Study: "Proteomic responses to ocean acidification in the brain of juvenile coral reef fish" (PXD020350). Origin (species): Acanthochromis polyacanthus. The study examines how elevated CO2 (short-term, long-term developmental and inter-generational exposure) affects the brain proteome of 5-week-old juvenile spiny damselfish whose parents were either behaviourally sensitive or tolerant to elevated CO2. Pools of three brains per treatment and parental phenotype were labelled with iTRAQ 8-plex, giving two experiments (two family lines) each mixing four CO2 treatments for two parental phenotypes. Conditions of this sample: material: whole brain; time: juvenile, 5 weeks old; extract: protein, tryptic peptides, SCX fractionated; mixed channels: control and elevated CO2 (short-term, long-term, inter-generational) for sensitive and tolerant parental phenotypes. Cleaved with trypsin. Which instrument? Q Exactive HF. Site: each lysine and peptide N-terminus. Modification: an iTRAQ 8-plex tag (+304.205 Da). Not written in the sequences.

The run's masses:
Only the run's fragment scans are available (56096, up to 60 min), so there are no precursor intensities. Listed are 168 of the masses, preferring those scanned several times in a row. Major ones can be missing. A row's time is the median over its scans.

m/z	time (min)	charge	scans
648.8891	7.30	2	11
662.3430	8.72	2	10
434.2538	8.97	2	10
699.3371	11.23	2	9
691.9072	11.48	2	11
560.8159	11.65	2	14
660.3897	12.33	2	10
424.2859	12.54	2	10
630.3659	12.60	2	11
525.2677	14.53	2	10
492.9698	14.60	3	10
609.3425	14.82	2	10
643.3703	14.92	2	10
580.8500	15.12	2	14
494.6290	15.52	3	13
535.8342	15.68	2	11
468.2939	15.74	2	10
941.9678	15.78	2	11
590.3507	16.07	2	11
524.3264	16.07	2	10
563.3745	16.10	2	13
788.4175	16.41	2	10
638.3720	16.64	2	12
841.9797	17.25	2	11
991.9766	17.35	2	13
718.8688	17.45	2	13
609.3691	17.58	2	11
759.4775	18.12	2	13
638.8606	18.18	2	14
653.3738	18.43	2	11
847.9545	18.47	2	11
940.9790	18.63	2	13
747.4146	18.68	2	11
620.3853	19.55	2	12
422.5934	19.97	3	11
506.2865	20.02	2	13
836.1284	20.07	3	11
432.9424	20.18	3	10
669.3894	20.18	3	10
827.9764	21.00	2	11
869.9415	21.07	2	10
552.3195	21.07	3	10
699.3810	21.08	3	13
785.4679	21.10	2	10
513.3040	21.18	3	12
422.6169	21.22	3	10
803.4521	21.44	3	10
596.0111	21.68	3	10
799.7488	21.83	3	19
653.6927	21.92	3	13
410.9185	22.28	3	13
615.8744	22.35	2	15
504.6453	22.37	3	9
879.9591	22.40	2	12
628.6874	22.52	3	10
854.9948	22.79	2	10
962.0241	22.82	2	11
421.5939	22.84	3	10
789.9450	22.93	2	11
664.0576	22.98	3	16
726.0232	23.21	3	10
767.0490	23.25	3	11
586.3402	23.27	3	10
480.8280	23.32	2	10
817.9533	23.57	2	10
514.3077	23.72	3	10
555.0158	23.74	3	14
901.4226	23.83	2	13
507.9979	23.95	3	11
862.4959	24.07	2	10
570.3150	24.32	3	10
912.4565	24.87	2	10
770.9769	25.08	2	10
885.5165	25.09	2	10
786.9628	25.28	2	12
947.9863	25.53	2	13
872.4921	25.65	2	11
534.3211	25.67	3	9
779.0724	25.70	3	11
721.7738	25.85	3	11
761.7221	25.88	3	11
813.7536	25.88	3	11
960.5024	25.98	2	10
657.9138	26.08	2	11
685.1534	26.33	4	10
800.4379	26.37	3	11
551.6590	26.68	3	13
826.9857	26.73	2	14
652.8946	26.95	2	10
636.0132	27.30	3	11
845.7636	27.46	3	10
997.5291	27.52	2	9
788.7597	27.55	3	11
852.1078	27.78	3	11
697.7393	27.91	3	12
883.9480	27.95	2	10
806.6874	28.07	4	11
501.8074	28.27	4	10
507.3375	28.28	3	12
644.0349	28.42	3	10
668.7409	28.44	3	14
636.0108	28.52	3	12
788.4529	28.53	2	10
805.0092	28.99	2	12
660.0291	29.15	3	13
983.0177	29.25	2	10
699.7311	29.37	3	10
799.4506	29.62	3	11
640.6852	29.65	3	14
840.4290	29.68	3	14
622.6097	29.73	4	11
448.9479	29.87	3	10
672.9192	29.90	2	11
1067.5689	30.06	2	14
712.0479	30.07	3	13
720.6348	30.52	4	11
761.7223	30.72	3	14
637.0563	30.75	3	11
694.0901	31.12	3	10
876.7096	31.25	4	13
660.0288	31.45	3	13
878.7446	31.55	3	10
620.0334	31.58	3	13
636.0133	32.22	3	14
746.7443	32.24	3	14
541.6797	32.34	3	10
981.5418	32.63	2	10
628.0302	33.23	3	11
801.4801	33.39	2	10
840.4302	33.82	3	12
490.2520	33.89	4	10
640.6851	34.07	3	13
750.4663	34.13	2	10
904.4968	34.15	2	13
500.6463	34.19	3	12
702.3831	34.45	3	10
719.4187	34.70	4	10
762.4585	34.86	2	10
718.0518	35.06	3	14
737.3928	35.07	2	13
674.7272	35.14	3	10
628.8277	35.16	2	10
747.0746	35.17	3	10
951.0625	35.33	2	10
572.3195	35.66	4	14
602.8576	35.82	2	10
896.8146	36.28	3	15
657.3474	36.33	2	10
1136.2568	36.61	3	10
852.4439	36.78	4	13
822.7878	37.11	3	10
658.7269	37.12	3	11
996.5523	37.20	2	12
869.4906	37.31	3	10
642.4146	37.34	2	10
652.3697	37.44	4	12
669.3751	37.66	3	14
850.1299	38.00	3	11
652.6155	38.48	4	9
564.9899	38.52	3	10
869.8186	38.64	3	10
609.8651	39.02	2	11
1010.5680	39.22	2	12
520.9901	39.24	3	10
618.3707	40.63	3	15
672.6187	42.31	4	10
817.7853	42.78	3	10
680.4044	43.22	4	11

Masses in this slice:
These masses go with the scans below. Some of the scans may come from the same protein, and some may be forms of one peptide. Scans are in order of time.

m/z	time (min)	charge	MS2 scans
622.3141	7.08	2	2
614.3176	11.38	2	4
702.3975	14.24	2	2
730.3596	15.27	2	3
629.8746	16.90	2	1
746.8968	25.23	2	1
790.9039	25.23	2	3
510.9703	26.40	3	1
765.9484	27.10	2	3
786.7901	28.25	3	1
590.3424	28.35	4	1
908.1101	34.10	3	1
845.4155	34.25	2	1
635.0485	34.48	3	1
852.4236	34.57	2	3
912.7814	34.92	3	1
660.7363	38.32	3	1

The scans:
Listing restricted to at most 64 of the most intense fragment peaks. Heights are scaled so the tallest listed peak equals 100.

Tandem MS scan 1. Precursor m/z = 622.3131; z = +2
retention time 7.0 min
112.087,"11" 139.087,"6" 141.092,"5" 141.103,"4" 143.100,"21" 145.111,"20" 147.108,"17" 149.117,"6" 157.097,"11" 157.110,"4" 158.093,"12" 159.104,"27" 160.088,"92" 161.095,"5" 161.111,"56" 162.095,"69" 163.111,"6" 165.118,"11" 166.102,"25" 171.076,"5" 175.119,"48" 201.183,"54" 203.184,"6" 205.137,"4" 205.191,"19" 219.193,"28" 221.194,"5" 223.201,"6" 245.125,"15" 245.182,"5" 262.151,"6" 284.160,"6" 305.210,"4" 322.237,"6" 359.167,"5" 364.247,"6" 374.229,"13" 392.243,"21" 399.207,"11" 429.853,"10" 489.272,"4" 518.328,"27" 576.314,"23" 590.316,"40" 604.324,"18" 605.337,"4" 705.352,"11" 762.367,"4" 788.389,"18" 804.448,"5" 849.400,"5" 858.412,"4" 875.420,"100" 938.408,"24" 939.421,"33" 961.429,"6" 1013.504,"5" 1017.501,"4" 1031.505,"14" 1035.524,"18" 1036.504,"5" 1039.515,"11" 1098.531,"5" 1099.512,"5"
Ranked matches:
* SM[+15.9949]ESINSR (0.90)
Source protein: Large ribosomal subunit protein eL30 (A0A3Q1FHE0)
Peak labels: y1+ (175.119), p-CH4SO++ (590.316), y5+ (576.314), b1+ (392.243), b3-CH4SO+ (604.324), y7-CH4SO+ (788.389), y2-NH3+ (245.125), y1-NH3+ (158.093), y6+ (705.352), immonium R-NH3 (112.087), a1+ (364.247), y2+ (262.151), y3-NH3+ (359.167), cleaved tag (305.210), y1-H2O+ (157.110), y4+ (489.272)

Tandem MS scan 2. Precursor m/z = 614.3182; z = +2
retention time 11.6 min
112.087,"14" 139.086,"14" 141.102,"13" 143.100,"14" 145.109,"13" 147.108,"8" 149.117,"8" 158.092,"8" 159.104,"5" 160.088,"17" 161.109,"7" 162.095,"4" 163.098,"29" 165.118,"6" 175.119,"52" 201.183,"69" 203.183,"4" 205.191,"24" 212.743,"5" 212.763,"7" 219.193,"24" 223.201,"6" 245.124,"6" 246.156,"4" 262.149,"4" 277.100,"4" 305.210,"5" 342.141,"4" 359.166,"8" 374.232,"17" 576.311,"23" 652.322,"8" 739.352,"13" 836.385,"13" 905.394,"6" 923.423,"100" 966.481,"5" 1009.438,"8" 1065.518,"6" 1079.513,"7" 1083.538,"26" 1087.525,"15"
Compared with scan 1, this peptide measures about 15.99 Da lighter. Shared peaks include that scan's y1+, y2+ and y5+.
Ranked matches:
* SMESINSR (0.98)
Source protein: Large ribosomal subunit protein eL30 (A0A3Q1FHE0)
Peak labels: y1+ (175.119), y5+ (576.311), immonium R-NH3 (112.087), b4+ (739.352), y7+ (836.385), y1-NH3+ (158.092), y3-NH3+ (359.166), b3+ (652.322), y2-NH3+ (245.124), b6+ (966.481), cleaved tag (305.210), y2+ (262.149)

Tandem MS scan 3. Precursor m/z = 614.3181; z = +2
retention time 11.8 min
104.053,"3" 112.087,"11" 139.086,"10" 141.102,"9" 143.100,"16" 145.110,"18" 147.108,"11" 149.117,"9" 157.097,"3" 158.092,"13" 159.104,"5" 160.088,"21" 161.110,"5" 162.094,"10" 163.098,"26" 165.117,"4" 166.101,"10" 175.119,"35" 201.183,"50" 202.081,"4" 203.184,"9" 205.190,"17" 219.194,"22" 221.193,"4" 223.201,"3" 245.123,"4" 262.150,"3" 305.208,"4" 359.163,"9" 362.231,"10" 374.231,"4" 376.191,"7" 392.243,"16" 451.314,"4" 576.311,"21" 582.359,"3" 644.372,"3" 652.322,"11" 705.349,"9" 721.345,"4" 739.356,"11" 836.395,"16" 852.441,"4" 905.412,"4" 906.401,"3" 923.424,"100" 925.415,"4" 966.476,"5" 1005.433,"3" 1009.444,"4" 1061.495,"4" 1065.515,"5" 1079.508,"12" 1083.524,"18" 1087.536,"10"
Same precursor as scan 2 and at about the same time. Shared peaks include that scan's b3+, b4+, b6+, y1+, y2+, y5+ and y7+.
Ranked matches:
* SMESINSR (0.99)
Source protein: Large ribosomal subunit protein eL30 (A0A3Q1FHE0)
Peak labels: y1+ (175.119), y5+ (576.311), b1+ (392.243), y7+ (836.395), y1-NH3+ (158.092), b3+ (652.322), immonium R-NH3 (112.087), b4+ (739.356), y6+ (705.349), y3-NH3+ (359.163), y3+ (376.191), b6+ (966.476), b4-H2O+ (721.345), b5+ (852.441), y2-NH3+ (245.123), y2+ (262.150), immonium M (104.053)

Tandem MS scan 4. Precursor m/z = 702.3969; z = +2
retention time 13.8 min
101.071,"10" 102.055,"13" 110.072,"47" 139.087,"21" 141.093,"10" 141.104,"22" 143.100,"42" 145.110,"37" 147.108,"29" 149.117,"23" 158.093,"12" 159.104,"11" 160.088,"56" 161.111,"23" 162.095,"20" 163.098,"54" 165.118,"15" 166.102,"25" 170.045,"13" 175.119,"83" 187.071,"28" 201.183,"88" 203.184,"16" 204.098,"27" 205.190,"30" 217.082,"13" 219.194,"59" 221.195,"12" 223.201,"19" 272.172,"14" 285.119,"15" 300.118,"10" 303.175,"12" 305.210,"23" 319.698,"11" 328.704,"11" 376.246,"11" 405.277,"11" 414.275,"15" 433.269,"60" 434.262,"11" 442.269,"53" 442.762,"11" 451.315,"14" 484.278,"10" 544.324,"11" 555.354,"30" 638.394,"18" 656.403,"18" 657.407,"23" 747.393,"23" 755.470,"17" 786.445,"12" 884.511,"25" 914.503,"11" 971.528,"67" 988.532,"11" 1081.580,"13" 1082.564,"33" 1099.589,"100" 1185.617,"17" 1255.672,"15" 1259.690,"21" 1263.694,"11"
Ranked matches:
* QGQELQQIR (0.99)
Source protein: UBX domain protein 1 (A0A3Q1F268)
Peak labels: y1+ (175.119), y8+ (971.528), b1+ (433.269), y5+ (657.407), b4+ (747.393), cleaved tag (305.210), immonium E (102.055), y6+ (786.445), y1-NH3+ (158.093), y7+ (914.503), b6+ (988.532), a1+ (405.277), y4+ (544.324), immonium Q (101.071)

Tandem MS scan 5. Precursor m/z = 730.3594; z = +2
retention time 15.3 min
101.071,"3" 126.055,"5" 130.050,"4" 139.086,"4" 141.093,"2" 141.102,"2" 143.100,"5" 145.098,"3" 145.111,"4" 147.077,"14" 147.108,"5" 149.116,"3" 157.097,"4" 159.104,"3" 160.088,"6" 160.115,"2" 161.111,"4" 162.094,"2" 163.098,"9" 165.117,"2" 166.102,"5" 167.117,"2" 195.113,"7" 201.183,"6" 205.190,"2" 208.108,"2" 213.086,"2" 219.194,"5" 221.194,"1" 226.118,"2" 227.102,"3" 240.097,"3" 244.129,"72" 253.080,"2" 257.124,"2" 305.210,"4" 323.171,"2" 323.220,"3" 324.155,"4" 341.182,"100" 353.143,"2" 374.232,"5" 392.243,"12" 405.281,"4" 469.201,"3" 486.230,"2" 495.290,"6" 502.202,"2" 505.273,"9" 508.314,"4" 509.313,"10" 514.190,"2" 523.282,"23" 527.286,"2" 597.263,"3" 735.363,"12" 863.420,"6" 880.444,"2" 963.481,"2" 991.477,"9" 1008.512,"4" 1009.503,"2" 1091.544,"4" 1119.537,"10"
Ranked matches:
* SMPDQQQPPQ (0.99)
Source protein: Large ribosomal subunit protein eL30 (A0A3Q1FHE0)
Peak labels: y3+ (341.182), y2+ (244.129), b2+ (523.282), y1+ (147.077), b4+ (735.363), b1+ (392.243), b7+ (1119.537), b6+ (991.477), b2-H2O+ (505.273), internal PP (195.113), b5+ (863.420), a2+ (495.290), y1-NH3+ (130.050), cleaved tag (305.210), a7+ (1091.544), y3-NH3+ (324.155), immonium Q (101.071), internal PDQQQ (597.263), y2-NH3+ (227.102), internal PDQQ (469.201), internal QQ (257.124), y3-H2O+ (323.171), internal PD (213.086), a6+ (963.481), internal PP-CO (167.117), y2-H2O+ (226.118)

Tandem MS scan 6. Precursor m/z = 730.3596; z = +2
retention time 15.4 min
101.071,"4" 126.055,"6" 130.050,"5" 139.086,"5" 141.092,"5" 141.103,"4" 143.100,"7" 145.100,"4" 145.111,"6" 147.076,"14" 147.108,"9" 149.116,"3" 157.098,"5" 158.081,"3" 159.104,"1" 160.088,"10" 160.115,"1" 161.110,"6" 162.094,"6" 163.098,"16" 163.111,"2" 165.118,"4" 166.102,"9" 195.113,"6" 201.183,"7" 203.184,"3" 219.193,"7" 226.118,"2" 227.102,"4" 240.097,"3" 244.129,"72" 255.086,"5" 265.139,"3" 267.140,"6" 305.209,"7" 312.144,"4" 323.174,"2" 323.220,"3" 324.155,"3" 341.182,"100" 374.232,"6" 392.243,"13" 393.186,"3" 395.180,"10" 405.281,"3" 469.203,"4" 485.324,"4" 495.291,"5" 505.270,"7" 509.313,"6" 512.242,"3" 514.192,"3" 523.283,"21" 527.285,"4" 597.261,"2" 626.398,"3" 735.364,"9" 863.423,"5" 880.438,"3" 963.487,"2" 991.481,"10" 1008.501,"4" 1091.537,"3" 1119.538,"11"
Same precursor as scan 5 and at about the same time. Recurring here: that scan's b2+, b4+, b5+, b6+, b7+, y1+, y2+ and y3+.
Ranked matches:
* SMPDQQQPPQ (0.99)
Source protein: Large ribosomal subunit protein eL30 (A0A3Q1FHE0)
Peak labels: y3+ (341.182), y2+ (244.129), b2+ (523.283), y1+ (147.076), b1+ (392.243), b7+ (1119.538), b6+ (991.481), b4+ (735.364), b2-H2O+ (505.270), internal PP (195.113), b5+ (863.423), a2+ (495.291), y1-NH3+ (130.050), immonium Q (101.071), y2-NH3+ (227.102), internal PDQQ (469.203), y3-NH3+ (324.155), y2-H2O+ (226.118), a6+ (963.487), internal PDQQQ (597.261), y3-H2O+ (323.174)

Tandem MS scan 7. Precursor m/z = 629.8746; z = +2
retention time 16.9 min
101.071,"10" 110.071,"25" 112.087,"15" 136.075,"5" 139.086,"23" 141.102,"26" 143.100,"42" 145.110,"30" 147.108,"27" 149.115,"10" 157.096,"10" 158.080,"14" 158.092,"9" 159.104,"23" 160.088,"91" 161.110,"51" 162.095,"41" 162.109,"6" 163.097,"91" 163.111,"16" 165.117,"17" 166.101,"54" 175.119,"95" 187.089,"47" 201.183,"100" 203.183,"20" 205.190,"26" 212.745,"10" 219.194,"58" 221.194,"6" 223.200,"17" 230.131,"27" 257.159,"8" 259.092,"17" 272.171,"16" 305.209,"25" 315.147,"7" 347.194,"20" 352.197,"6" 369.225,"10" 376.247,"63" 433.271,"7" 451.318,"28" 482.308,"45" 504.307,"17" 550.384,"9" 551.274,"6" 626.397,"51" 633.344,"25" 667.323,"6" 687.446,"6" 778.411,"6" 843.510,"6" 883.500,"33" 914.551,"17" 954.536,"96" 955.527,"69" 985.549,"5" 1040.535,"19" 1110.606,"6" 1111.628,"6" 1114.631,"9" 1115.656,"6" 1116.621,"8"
Ranked matches:
* AQEPLAAVR (0.98)
Source protein: UBX domain protein 1 (A0A3Q1F268)
Peak labels: y1+ (175.119), b1+ (376.247), y6+ (626.397), y8+ (883.500), b3+ (633.344), cleaved tag (305.209), b2+ (504.307), immonium R-NH3 (112.087), immonium Q (101.071), y7-H2O++ (369.225), y1-NH3+ (158.092), y2-NH3+ (257.159), b7+ (985.549)

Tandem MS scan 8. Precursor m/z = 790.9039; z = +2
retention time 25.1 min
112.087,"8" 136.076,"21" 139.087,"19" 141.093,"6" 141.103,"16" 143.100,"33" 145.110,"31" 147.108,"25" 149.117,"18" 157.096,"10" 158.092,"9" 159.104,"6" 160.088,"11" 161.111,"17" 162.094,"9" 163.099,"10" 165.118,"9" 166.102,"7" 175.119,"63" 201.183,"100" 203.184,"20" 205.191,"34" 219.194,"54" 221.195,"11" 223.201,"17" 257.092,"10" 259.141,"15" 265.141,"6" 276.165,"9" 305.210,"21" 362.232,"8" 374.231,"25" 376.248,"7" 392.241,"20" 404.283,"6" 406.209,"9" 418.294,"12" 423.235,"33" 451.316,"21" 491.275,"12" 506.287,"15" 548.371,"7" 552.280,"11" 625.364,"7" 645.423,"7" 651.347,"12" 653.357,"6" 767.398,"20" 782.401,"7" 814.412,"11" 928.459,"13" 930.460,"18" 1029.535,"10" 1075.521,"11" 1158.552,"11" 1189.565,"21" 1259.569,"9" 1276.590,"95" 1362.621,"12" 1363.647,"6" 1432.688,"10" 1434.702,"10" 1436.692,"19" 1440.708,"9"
Ranked matches:
* SNFNYVEFTR (0.99)
Source protein: a variant or close relative of Myosin, light chain 12, genome duplicate 2 (A0A3Q1G6H7)
Peak labels: y1+ (175.119), y3+ (423.235), cleaved tag (305.210), y9+ (1189.565), immonium Y (136.076), b1+ (392.241), b4+ (767.398), b5+ (930.460), b2+ (506.287), y2-NH3+ (259.141), y7+ (928.459), y5+ (651.347), y4+ (552.280), y8+ (1075.521), y6+ (814.412), b6+ (1029.535), y3-NH3+ (406.209), y2+ (276.165), y1-NH3+ (158.092), immonium R-NH3 (112.087), a3+ (625.364), p-NH3++ (782.401), b3+ (653.357)

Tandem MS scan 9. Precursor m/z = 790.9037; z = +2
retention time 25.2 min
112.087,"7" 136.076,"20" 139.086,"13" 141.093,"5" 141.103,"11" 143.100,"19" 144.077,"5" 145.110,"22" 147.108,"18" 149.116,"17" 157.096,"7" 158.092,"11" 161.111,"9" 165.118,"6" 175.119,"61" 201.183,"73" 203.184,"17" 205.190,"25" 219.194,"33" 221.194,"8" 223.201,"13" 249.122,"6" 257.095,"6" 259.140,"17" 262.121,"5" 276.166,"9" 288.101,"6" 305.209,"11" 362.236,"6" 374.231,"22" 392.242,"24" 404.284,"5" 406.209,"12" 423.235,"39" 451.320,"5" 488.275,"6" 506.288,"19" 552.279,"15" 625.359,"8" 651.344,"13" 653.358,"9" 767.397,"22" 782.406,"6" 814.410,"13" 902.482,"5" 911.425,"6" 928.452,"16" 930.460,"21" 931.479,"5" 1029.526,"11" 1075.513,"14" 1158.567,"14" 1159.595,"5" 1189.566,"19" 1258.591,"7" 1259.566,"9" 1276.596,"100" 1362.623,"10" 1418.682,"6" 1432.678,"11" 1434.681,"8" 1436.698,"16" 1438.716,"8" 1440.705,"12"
The same precursor as scan 8 and at about the same time. Shared peaks include that scan's y2+, y3+, y4+, y5+, y6+, y7+, y8+ and y9+.
Ranked matches:
* SNFNYVEFTR (0.99)
Source protein: a variant or close relative of Myosin, light chain 12, genome duplicate 2 (A0A3Q1G6H7)
Peak labels: y1+ (175.119), y3+ (423.235), b1+ (392.242), b4+ (767.397), b5+ (930.460), immonium Y (136.076), y9+ (1189.566), b2+ (506.288), y2-NH3+ (259.140), y7+ (928.452), y4+ (552.279), y8+ (1075.513), b7+ (1158.567), y6+ (814.410), y5+ (651.344), y3-NH3+ (406.209), y1-NH3+ (158.092), b6+ (1029.526), y2+ (276.166), b3+ (653.358), a3+ (625.359), immonium R-NH3 (112.087), internal FT (249.122), y7-NH3+ (911.425), b2-H2O+ (488.275), internal NF (262.121)

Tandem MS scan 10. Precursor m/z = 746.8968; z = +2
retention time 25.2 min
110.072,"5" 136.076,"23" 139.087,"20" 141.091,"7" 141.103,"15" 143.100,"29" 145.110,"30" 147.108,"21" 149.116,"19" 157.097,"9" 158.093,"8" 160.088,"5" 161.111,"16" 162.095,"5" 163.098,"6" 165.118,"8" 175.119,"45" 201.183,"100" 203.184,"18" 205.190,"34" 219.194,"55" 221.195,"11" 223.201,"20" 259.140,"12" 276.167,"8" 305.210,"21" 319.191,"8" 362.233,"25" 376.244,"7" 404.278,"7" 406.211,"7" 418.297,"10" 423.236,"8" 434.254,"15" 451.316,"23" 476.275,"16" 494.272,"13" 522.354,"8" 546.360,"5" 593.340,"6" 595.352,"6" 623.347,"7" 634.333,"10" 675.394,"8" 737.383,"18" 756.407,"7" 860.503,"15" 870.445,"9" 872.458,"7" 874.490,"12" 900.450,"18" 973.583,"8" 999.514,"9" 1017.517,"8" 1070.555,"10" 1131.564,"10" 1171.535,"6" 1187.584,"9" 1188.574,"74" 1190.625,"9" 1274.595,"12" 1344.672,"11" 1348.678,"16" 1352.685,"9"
Ranked matches:
* GNFNYVAFTR (0.99)
Source protein: Myosin, light chain 12, genome duplicate 2 (A0A3Q1G6H7)
Peak labels: y1+ (175.119), b1+ (362.233), immonium Y (136.076), b5+ (900.450), b4+ (737.383), b2+ (476.275), y4+ (494.272), y2-NH3+ (259.140), y9+ (1131.564), b7+ (1070.555), y7+ (870.445), b6+ (999.514), y2+ (276.167), y1-NH3+ (158.093), y8+ (1017.517), y3+ (423.236), b3+ (623.347), y6+ (756.407), a5+ (872.458), y3-NH3+ (406.211), y5+ (593.340), a3+ (595.352)

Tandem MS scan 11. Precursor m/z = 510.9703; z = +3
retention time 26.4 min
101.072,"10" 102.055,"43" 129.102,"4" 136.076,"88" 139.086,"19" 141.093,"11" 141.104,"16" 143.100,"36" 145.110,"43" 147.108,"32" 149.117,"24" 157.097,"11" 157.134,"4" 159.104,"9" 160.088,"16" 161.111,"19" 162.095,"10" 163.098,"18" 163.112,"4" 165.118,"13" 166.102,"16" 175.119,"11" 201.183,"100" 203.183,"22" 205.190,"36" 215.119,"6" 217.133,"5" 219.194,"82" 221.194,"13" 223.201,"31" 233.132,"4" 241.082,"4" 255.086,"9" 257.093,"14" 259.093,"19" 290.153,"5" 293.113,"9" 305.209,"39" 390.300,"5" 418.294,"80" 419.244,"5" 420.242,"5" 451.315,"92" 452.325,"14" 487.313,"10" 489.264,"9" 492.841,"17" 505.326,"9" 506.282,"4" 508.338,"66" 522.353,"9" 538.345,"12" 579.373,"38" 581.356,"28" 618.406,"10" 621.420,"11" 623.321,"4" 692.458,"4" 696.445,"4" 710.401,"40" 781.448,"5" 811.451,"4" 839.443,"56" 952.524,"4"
Ranked matches:
* IYEEIQK (0.50)
* LYEELQK (0.50)
Source protein: Nardilysin convertase (A0A3Q1EBR3)
Peak labels (best match): y1+ (451.315), immonium Y (136.076), b1+ (418.294), b4+ (839.443), immonium E (102.055), b3+ (710.401), cleaved tag (305.209), y2+ (579.373), b2+ (581.356), immonium Q (101.072), a1+ (390.300), b5+ (952.524), y3+ (692.458)

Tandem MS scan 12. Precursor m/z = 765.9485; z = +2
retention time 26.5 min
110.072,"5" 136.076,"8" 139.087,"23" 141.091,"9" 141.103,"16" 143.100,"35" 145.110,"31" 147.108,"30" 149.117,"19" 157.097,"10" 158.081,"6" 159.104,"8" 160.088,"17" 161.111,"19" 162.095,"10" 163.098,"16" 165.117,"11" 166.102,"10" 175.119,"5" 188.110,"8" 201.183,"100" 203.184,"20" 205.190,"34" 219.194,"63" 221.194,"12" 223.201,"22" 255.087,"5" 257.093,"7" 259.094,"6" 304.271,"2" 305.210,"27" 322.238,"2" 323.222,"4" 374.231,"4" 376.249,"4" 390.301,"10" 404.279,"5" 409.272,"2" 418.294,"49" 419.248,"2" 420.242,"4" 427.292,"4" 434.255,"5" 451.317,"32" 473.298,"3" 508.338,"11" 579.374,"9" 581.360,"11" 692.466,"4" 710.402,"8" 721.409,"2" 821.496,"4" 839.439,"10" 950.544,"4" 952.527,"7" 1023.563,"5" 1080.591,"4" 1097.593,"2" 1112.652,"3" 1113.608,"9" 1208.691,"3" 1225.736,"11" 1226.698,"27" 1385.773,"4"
Ranked matches:
* IYEEIQK (0.50)
* LYEELQK (0.50)
Source protein: Nardilysin convertase (A0A3Q1EBR3)
Peak labels (best match): b1+ (418.294), y1+ (451.317), cleaved tag (305.210), b2+ (581.360), b4+ (839.439), a1+ (390.301), y6+ (1113.608), y2+ (579.374), b3+ (710.402), immonium Y (136.076), b5+ (952.527), y4+ (821.496), y5+ (950.544), b6+ (1080.591), y3+ (692.466)

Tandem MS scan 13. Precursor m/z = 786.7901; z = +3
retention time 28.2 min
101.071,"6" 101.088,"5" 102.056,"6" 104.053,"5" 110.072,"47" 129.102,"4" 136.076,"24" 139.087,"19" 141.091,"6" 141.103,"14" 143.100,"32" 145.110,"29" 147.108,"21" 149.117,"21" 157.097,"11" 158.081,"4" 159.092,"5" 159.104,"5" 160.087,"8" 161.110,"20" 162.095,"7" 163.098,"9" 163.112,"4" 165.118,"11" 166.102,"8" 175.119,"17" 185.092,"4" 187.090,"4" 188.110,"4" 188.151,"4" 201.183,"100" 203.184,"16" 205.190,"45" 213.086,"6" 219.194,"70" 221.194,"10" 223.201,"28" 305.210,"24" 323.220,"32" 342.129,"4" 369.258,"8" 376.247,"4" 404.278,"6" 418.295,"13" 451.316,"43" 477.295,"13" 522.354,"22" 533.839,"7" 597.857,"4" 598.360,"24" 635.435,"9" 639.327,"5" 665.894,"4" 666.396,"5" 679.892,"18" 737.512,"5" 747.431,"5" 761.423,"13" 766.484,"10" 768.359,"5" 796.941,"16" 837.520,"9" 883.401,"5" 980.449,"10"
Ranked matches:
* KSEIEYYAMLAK (0.99)
Source protein: Large ribosomal subunit protein eL30 (A0A3Q1FHE0)
Peak labels: y1+ (451.316), immonium Y (136.076), cleaved tag (305.210), b5++ (598.360), y2+ (522.354), b6++ (679.892), b8++ (796.941), b3++ (477.295), b7++ (761.423), y4+ (766.484), y3+ (635.435), y5+ (837.520), b1++ (369.258), b4++ (533.839), immonium E (102.056), immonium M (104.053), b1+ (737.512)

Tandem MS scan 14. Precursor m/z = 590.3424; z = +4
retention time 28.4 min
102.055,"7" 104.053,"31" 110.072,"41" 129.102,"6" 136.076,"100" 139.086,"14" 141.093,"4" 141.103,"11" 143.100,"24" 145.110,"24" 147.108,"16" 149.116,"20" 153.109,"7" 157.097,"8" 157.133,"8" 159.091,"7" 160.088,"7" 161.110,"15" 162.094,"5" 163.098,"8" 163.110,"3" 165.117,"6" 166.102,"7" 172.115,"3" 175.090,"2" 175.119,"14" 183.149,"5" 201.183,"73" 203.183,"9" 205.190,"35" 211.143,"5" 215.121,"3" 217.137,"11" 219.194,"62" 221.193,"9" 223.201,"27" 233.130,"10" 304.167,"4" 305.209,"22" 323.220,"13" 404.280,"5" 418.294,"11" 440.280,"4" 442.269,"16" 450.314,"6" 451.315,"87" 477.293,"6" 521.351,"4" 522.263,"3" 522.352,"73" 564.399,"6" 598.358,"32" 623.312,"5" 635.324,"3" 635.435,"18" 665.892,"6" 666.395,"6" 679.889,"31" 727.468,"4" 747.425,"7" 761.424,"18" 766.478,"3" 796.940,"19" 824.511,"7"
Same neutral mass as scan 13, at another charge and at about the same time. Recurring here: scan 13's b5++, b6++, b7++, b8++, y1+, y2+, y3+ and y4+.
Ranked matches:
* KSEIEYYAMLAK (0.99)
Source protein: Large ribosomal subunit protein eL30 (A0A3Q1FHE0)
Peak labels: immonium Y (136.076), y1+ (451.315), y2+ (522.352), b5++ (598.358), immonium M (104.053), b6++ (679.889), cleaved tag (305.209), b8++ (796.940), y3+ (635.435), b7++ (761.424), immonium E (102.055), b3++ (477.293), y4+ (766.478)

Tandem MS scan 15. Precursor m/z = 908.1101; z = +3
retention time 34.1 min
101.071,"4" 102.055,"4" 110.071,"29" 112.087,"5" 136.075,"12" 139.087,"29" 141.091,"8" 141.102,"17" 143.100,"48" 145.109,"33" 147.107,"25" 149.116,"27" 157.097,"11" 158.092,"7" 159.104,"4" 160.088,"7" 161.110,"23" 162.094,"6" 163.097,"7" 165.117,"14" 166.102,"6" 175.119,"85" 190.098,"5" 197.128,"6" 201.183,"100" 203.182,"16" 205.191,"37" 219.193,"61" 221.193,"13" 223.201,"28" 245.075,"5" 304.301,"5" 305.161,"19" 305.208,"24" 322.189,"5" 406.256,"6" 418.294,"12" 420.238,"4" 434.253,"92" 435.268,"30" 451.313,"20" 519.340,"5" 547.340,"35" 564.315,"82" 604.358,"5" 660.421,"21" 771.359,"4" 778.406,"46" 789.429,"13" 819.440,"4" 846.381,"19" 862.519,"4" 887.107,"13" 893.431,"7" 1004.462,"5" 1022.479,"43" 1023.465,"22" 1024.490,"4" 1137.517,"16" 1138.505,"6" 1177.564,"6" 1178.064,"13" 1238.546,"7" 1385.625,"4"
Ranked matches:
* ELLTTM[+15.9949]GDRFTDEDVDELFR (0.99)
Source protein: Myosin, light chain 12, genome duplicate 2 (A0A3Q1G6H7)
Peak labels: b1+ (434.253), y1+ (175.119), y4+ (564.315), y6+ (778.406), y8+ (1022.479), b2+ (547.340), y3+ (435.268), b3+ (660.421), y2-NH3+ (305.161), y9+ (1137.517), y1-NH3+ (158.092), y7+ (893.431), y10+ (1238.546), a1+ (406.256), a2+ (519.340), y8-H2O+ (1004.462), internal DE (245.075), immonium R-NH3 (112.087), y2+ (322.189), b5+ (862.519), y12++ (771.359), y11+ (1385.625), immonium E (102.055)

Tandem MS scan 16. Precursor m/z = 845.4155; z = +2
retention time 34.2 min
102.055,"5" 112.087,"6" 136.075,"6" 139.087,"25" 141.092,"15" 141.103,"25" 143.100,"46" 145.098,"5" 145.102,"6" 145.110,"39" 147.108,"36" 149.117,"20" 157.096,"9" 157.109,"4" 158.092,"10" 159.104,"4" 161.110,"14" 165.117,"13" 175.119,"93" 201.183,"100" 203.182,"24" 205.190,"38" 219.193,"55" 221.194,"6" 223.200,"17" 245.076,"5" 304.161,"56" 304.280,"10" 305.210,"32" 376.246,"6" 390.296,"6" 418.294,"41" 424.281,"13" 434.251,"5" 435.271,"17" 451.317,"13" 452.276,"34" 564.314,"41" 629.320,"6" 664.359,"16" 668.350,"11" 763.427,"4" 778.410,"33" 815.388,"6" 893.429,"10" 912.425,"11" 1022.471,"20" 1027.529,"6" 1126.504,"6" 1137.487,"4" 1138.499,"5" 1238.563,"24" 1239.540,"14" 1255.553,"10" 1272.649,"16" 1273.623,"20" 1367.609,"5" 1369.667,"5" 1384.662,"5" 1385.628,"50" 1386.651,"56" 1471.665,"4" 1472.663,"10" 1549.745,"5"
Against scan 15, the neutral mass is about 1032.49 Da lighter. The peaks in common include scan 15's y1+, y3+, y4+, y6+, y7+, y8+ and y10+.
Ranked matches:
* FTDEDVDELFR (0.99)
Source protein: Myosin, light chain 12, genome duplicate 2 (A0A3Q1G6H7)
Peak labels: y1+ (175.119), y4+ (564.314), b1+ (452.276), y6+ (778.410), cleaved tag (305.210), y10+ (1238.563), y8+ (1022.471), y3+ (435.271), a1+ (424.281), b5+ (912.425), b3+ (668.350), y7+ (893.429), b8+ (1255.553), y1-NH3+ (158.092), b7+ (1126.504), immonium R-NH3 (112.087), y9+ 13C (1138.499), immonium E (102.055), y1-H2O+ (157.109), y9+ (1137.487)

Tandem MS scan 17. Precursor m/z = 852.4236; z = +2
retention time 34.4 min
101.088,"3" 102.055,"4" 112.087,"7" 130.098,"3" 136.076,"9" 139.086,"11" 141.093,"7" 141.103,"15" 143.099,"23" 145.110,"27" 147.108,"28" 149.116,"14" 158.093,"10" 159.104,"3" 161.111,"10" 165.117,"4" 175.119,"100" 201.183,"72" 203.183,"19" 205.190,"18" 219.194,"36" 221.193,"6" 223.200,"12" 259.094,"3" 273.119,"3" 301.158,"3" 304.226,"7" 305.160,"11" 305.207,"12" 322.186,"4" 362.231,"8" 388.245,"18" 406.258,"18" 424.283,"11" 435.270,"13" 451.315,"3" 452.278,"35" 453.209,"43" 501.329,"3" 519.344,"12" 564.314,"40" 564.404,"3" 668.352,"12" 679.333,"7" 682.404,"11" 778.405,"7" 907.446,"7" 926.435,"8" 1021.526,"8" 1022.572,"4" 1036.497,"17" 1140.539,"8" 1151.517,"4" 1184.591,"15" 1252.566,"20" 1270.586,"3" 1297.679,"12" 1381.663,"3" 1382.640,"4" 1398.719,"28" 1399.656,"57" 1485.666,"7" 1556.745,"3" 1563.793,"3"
Ranked matches:
* FTDEEVDELFR (0.99)
Source protein: a variant or close relative of Myosin, light chain 12, genome duplicate 2 (A0A3Q1G6H7)
Peak labels: y1+ (175.119), y4+ (564.314), b1+ (452.278), y10+ (1252.566), y8+ (1036.497), y3+ (435.270), b3+ (668.352), a1+ (424.283), y2-NH3+ (305.160), y1-NH3+ (158.093), b5+ (926.435), b7+ (1140.539), y6+ (778.405), y7+ (907.446), y5+ (679.333), immonium R-NH3 (112.087), y2+ (322.186), immonium E (102.055), y9+ (1151.517), b9+ (1382.640)
Looks chimeric with: TLYLQVLDYDR (2+), giving y3+ (453.209), b2+ (519.344), b3+ (682.404), y8+ (1021.526), y9+ (1184.591), y10+ (1297.679)

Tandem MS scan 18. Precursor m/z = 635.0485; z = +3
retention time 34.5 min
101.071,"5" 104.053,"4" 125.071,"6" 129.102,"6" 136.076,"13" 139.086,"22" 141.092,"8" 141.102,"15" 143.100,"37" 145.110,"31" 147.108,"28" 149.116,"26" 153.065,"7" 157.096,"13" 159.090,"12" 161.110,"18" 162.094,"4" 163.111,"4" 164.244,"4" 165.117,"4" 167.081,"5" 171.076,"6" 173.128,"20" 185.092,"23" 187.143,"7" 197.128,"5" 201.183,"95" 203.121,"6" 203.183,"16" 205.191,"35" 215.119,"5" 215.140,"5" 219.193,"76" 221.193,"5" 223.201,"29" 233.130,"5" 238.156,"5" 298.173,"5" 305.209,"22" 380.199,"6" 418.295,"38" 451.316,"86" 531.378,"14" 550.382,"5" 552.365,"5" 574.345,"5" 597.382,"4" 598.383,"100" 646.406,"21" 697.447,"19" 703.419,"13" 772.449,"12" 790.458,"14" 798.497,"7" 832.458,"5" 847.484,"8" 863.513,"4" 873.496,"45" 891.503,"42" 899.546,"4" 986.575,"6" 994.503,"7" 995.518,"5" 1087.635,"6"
Ranked matches:
* LLDGSTITTVFK (0.99)
Source protein: UBX domain protein 1 (A0A3Q1F268)
Peak labels: y2+ (598.383), y1+ (451.316), b6-H2O+ (873.496), b6+ (891.503), b1+ (418.295), cleaved tag (305.209), b3+ (646.406), y3+ (697.447), b5+ (790.458), b2+ (531.378), b4+ (703.419), b5-H2O+ (772.449), y4+ (798.497), b7-H2O+ (986.575), y5+ (899.546), a6+ (863.513)

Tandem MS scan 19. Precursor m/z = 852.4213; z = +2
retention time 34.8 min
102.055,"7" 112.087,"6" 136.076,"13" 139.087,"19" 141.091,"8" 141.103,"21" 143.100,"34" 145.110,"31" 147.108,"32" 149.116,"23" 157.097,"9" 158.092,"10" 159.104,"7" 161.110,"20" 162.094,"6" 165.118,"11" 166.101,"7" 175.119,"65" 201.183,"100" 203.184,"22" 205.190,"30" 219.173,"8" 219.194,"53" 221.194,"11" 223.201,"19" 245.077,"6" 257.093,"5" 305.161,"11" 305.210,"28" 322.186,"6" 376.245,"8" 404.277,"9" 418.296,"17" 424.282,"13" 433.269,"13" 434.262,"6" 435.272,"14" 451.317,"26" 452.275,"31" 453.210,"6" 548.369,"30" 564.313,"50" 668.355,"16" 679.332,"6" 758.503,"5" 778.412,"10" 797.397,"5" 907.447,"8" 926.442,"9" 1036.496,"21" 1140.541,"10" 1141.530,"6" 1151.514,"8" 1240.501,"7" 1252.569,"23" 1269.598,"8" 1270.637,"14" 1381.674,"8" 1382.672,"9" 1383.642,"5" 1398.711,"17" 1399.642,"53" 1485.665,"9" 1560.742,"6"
The same precursor as scan 17 and at about the same time. Shared peaks include scan 17's y3+, y4+, y5+, y6+, y7+, y8+, y9+ and y10+.
Ranked matches:
* FTDEEVDELFR (0.99)
Source protein: a variant or close relative of Myosin, light chain 12, genome duplicate 2 (A0A3Q1G6H7)
Peak labels: y1+ (175.119), y4+ (564.313), b1+ (452.275), cleaved tag (305.210), y10+ (1252.569), y8+ (1036.496), b3+ (668.355), y3+ (435.272), a1+ (424.282), y2-NH3+ (305.161), b7+ (1140.541), y1-NH3+ (158.092), y6+ (778.412), b5+ (926.442), b9+ (1382.672), y7+ (907.447), y9+ (1151.514), b8+ (1269.598), immonium E (102.055), y5+ (679.332), y2+ (322.186), immonium R-NH3 (112.087), b4+ (797.397)

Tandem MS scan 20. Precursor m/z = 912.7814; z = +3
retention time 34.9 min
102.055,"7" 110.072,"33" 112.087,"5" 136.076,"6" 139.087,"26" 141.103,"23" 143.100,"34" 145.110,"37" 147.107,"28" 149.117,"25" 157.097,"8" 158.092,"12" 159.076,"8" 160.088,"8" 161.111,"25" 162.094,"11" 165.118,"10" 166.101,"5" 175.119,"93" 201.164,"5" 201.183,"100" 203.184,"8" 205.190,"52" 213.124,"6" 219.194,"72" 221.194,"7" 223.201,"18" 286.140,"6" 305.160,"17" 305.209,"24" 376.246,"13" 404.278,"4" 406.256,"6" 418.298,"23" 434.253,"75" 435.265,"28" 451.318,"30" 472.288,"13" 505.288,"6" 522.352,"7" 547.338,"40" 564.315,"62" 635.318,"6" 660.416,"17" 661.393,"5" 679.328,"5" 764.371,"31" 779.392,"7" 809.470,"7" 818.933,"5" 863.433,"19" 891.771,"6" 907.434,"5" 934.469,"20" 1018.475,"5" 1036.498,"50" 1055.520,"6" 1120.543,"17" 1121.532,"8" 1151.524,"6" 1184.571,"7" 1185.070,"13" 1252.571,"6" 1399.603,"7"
Against scan 17, this peptide measures about 1032.49 Da heavier. Shared peaks include that scan's y1+, y3+, y4+, y5+, y8+, y9+ and y10+.
Ranked matches:
* ELLTTM[+15.9949]GDRFTDEEVDELFR (0.99)
Source protein: a variant or close relative of Myosin, light chain 12, genome duplicate 2 (A0A3Q1G6H7)
Peak labels: y1+ (175.119), b1+ (434.253), y4+ (564.315), y8+ (1036.498), b2+ (547.338), y3+ (435.265), y2-NH3+ (305.160), b3+ (660.416), y1-NH3+ (158.092), immonium E (102.055), y10+ (1252.571), a1+ (406.256), y9+ (1151.524), immonium R-NH3 (112.087), y5+ (679.328), y8-H2O+ (1018.475)

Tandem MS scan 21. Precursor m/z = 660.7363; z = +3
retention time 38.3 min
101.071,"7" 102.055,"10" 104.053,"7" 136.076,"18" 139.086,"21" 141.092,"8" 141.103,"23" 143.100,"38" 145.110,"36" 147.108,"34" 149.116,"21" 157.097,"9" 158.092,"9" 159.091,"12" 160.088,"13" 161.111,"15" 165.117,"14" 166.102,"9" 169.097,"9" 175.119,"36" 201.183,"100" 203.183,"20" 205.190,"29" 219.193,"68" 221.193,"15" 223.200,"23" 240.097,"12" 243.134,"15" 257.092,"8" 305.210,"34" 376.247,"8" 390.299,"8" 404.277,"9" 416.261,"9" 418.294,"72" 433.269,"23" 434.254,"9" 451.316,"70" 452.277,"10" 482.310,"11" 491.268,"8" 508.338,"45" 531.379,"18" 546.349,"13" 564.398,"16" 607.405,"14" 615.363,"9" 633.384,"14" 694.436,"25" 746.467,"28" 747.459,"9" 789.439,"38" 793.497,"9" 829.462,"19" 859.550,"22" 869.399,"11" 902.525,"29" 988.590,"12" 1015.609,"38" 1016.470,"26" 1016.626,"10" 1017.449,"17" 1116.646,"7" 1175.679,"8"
Ranked matches:
* LQSILEQAVSVGK (0.99)
Source protein: Glutamate receptor (A0A3Q1E9E1)
Peak labels: b1+ (418.294), y1+ (451.316), y2+ (508.338), cleaved tag (305.210), b4+ (746.467), y4+ (694.436), b5+ (859.550), b3+ (633.384), y3+ (607.405), b2+ (546.349), b6+ (988.590), immonium E (102.055), y5+ (793.497), a1+ (390.299), b7+ (1116.646), immonium Q (101.071)

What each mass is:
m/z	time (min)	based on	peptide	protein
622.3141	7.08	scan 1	SM[+15.9949]ESINSR	Large ribosomal subunit protein eL30 (A0A3Q1FHE0)
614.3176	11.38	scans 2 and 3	SMESINSR	Large ribosomal subunit protein eL30 (A0A3Q1FHE0)
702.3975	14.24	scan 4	QGQELQQIR	UBX domain protein 1 (A0A3Q1F268)
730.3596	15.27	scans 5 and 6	SMPDQQQPPQ	Large ribosomal subunit protein eL30 (A0A3Q1FHE0)
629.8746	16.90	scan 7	AQEPLAAVR	UBX domain protein 1 (A0A3Q1F268)
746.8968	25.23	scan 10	GNFNYVAFTR	Myosin, light chain 12, genome duplicate 2 (A0A3Q1G6H7)
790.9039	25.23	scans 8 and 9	SNFNYVEFTR	a variant or close relative of Myosin, light chain 12, genome duplicate 2 (A0A3Q1G6H7)
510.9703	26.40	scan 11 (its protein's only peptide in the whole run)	IYEEIQK (I or L uncertain)	Nardilysin convertase (A0A3Q1EBR3) (rests on one peptide)
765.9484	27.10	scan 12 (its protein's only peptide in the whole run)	IYEEIQK (I or L uncertain)	Nardilysin convertase (A0A3Q1EBR3) (rests on one peptide)
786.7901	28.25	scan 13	KSEIEYYAMLAK	Large ribosomal subunit protein eL30 (A0A3Q1FHE0)
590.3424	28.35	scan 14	KSEIEYYAMLAK	Large ribosomal subunit protein eL30 (A0A3Q1FHE0)
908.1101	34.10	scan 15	ELLTTM[+15.9949]GDRFTDEDVDELFR	Myosin, light chain 12, genome duplicate 2 (A0A3Q1G6H7)
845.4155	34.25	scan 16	FTDEDVDELFR	Myosin, light chain 12, genome duplicate 2 (A0A3Q1G6H7)
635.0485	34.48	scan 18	LLDGSTITTVFK	UBX domain protein 1 (A0A3Q1F268)
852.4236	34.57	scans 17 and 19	FTDEEVDELFR	a variant or close relative of Myosin, light chain 12, genome duplicate 2 (A0A3Q1G6H7)
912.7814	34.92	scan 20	ELLTTM[+15.9949]GDRFTDEEVDELFR	a variant or close relative of Myosin, light chain 12, genome duplicate 2 (A0A3Q1G6H7)
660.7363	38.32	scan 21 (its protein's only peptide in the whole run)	LQSILEQAVSVGK	Glutamate receptor (A0A3Q1E9E1) (rests on one peptide)

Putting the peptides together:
- Scans 1, 2, 3, 5, 6, 13 and 14: 3 peptides of Large ribosomal subunit protein eL30 (A0A3Q1FHE0). These scans cover residues 10-17, 57-68 and 107-116 of its 116 residues.
- Scans 4, 7 and 18: 3 peptides of UBX domain protein 1 (A0A3Q1F268). These scans cover residues 141-149 and 236-256 of its 308 residues.
- Scans 8, 9, 10, 15, 16, 17, 19 and 20: 6 peptides of Myosin, light chain 12, genome duplicate 2 (A0A3Q1G6H7) or of its close relatives.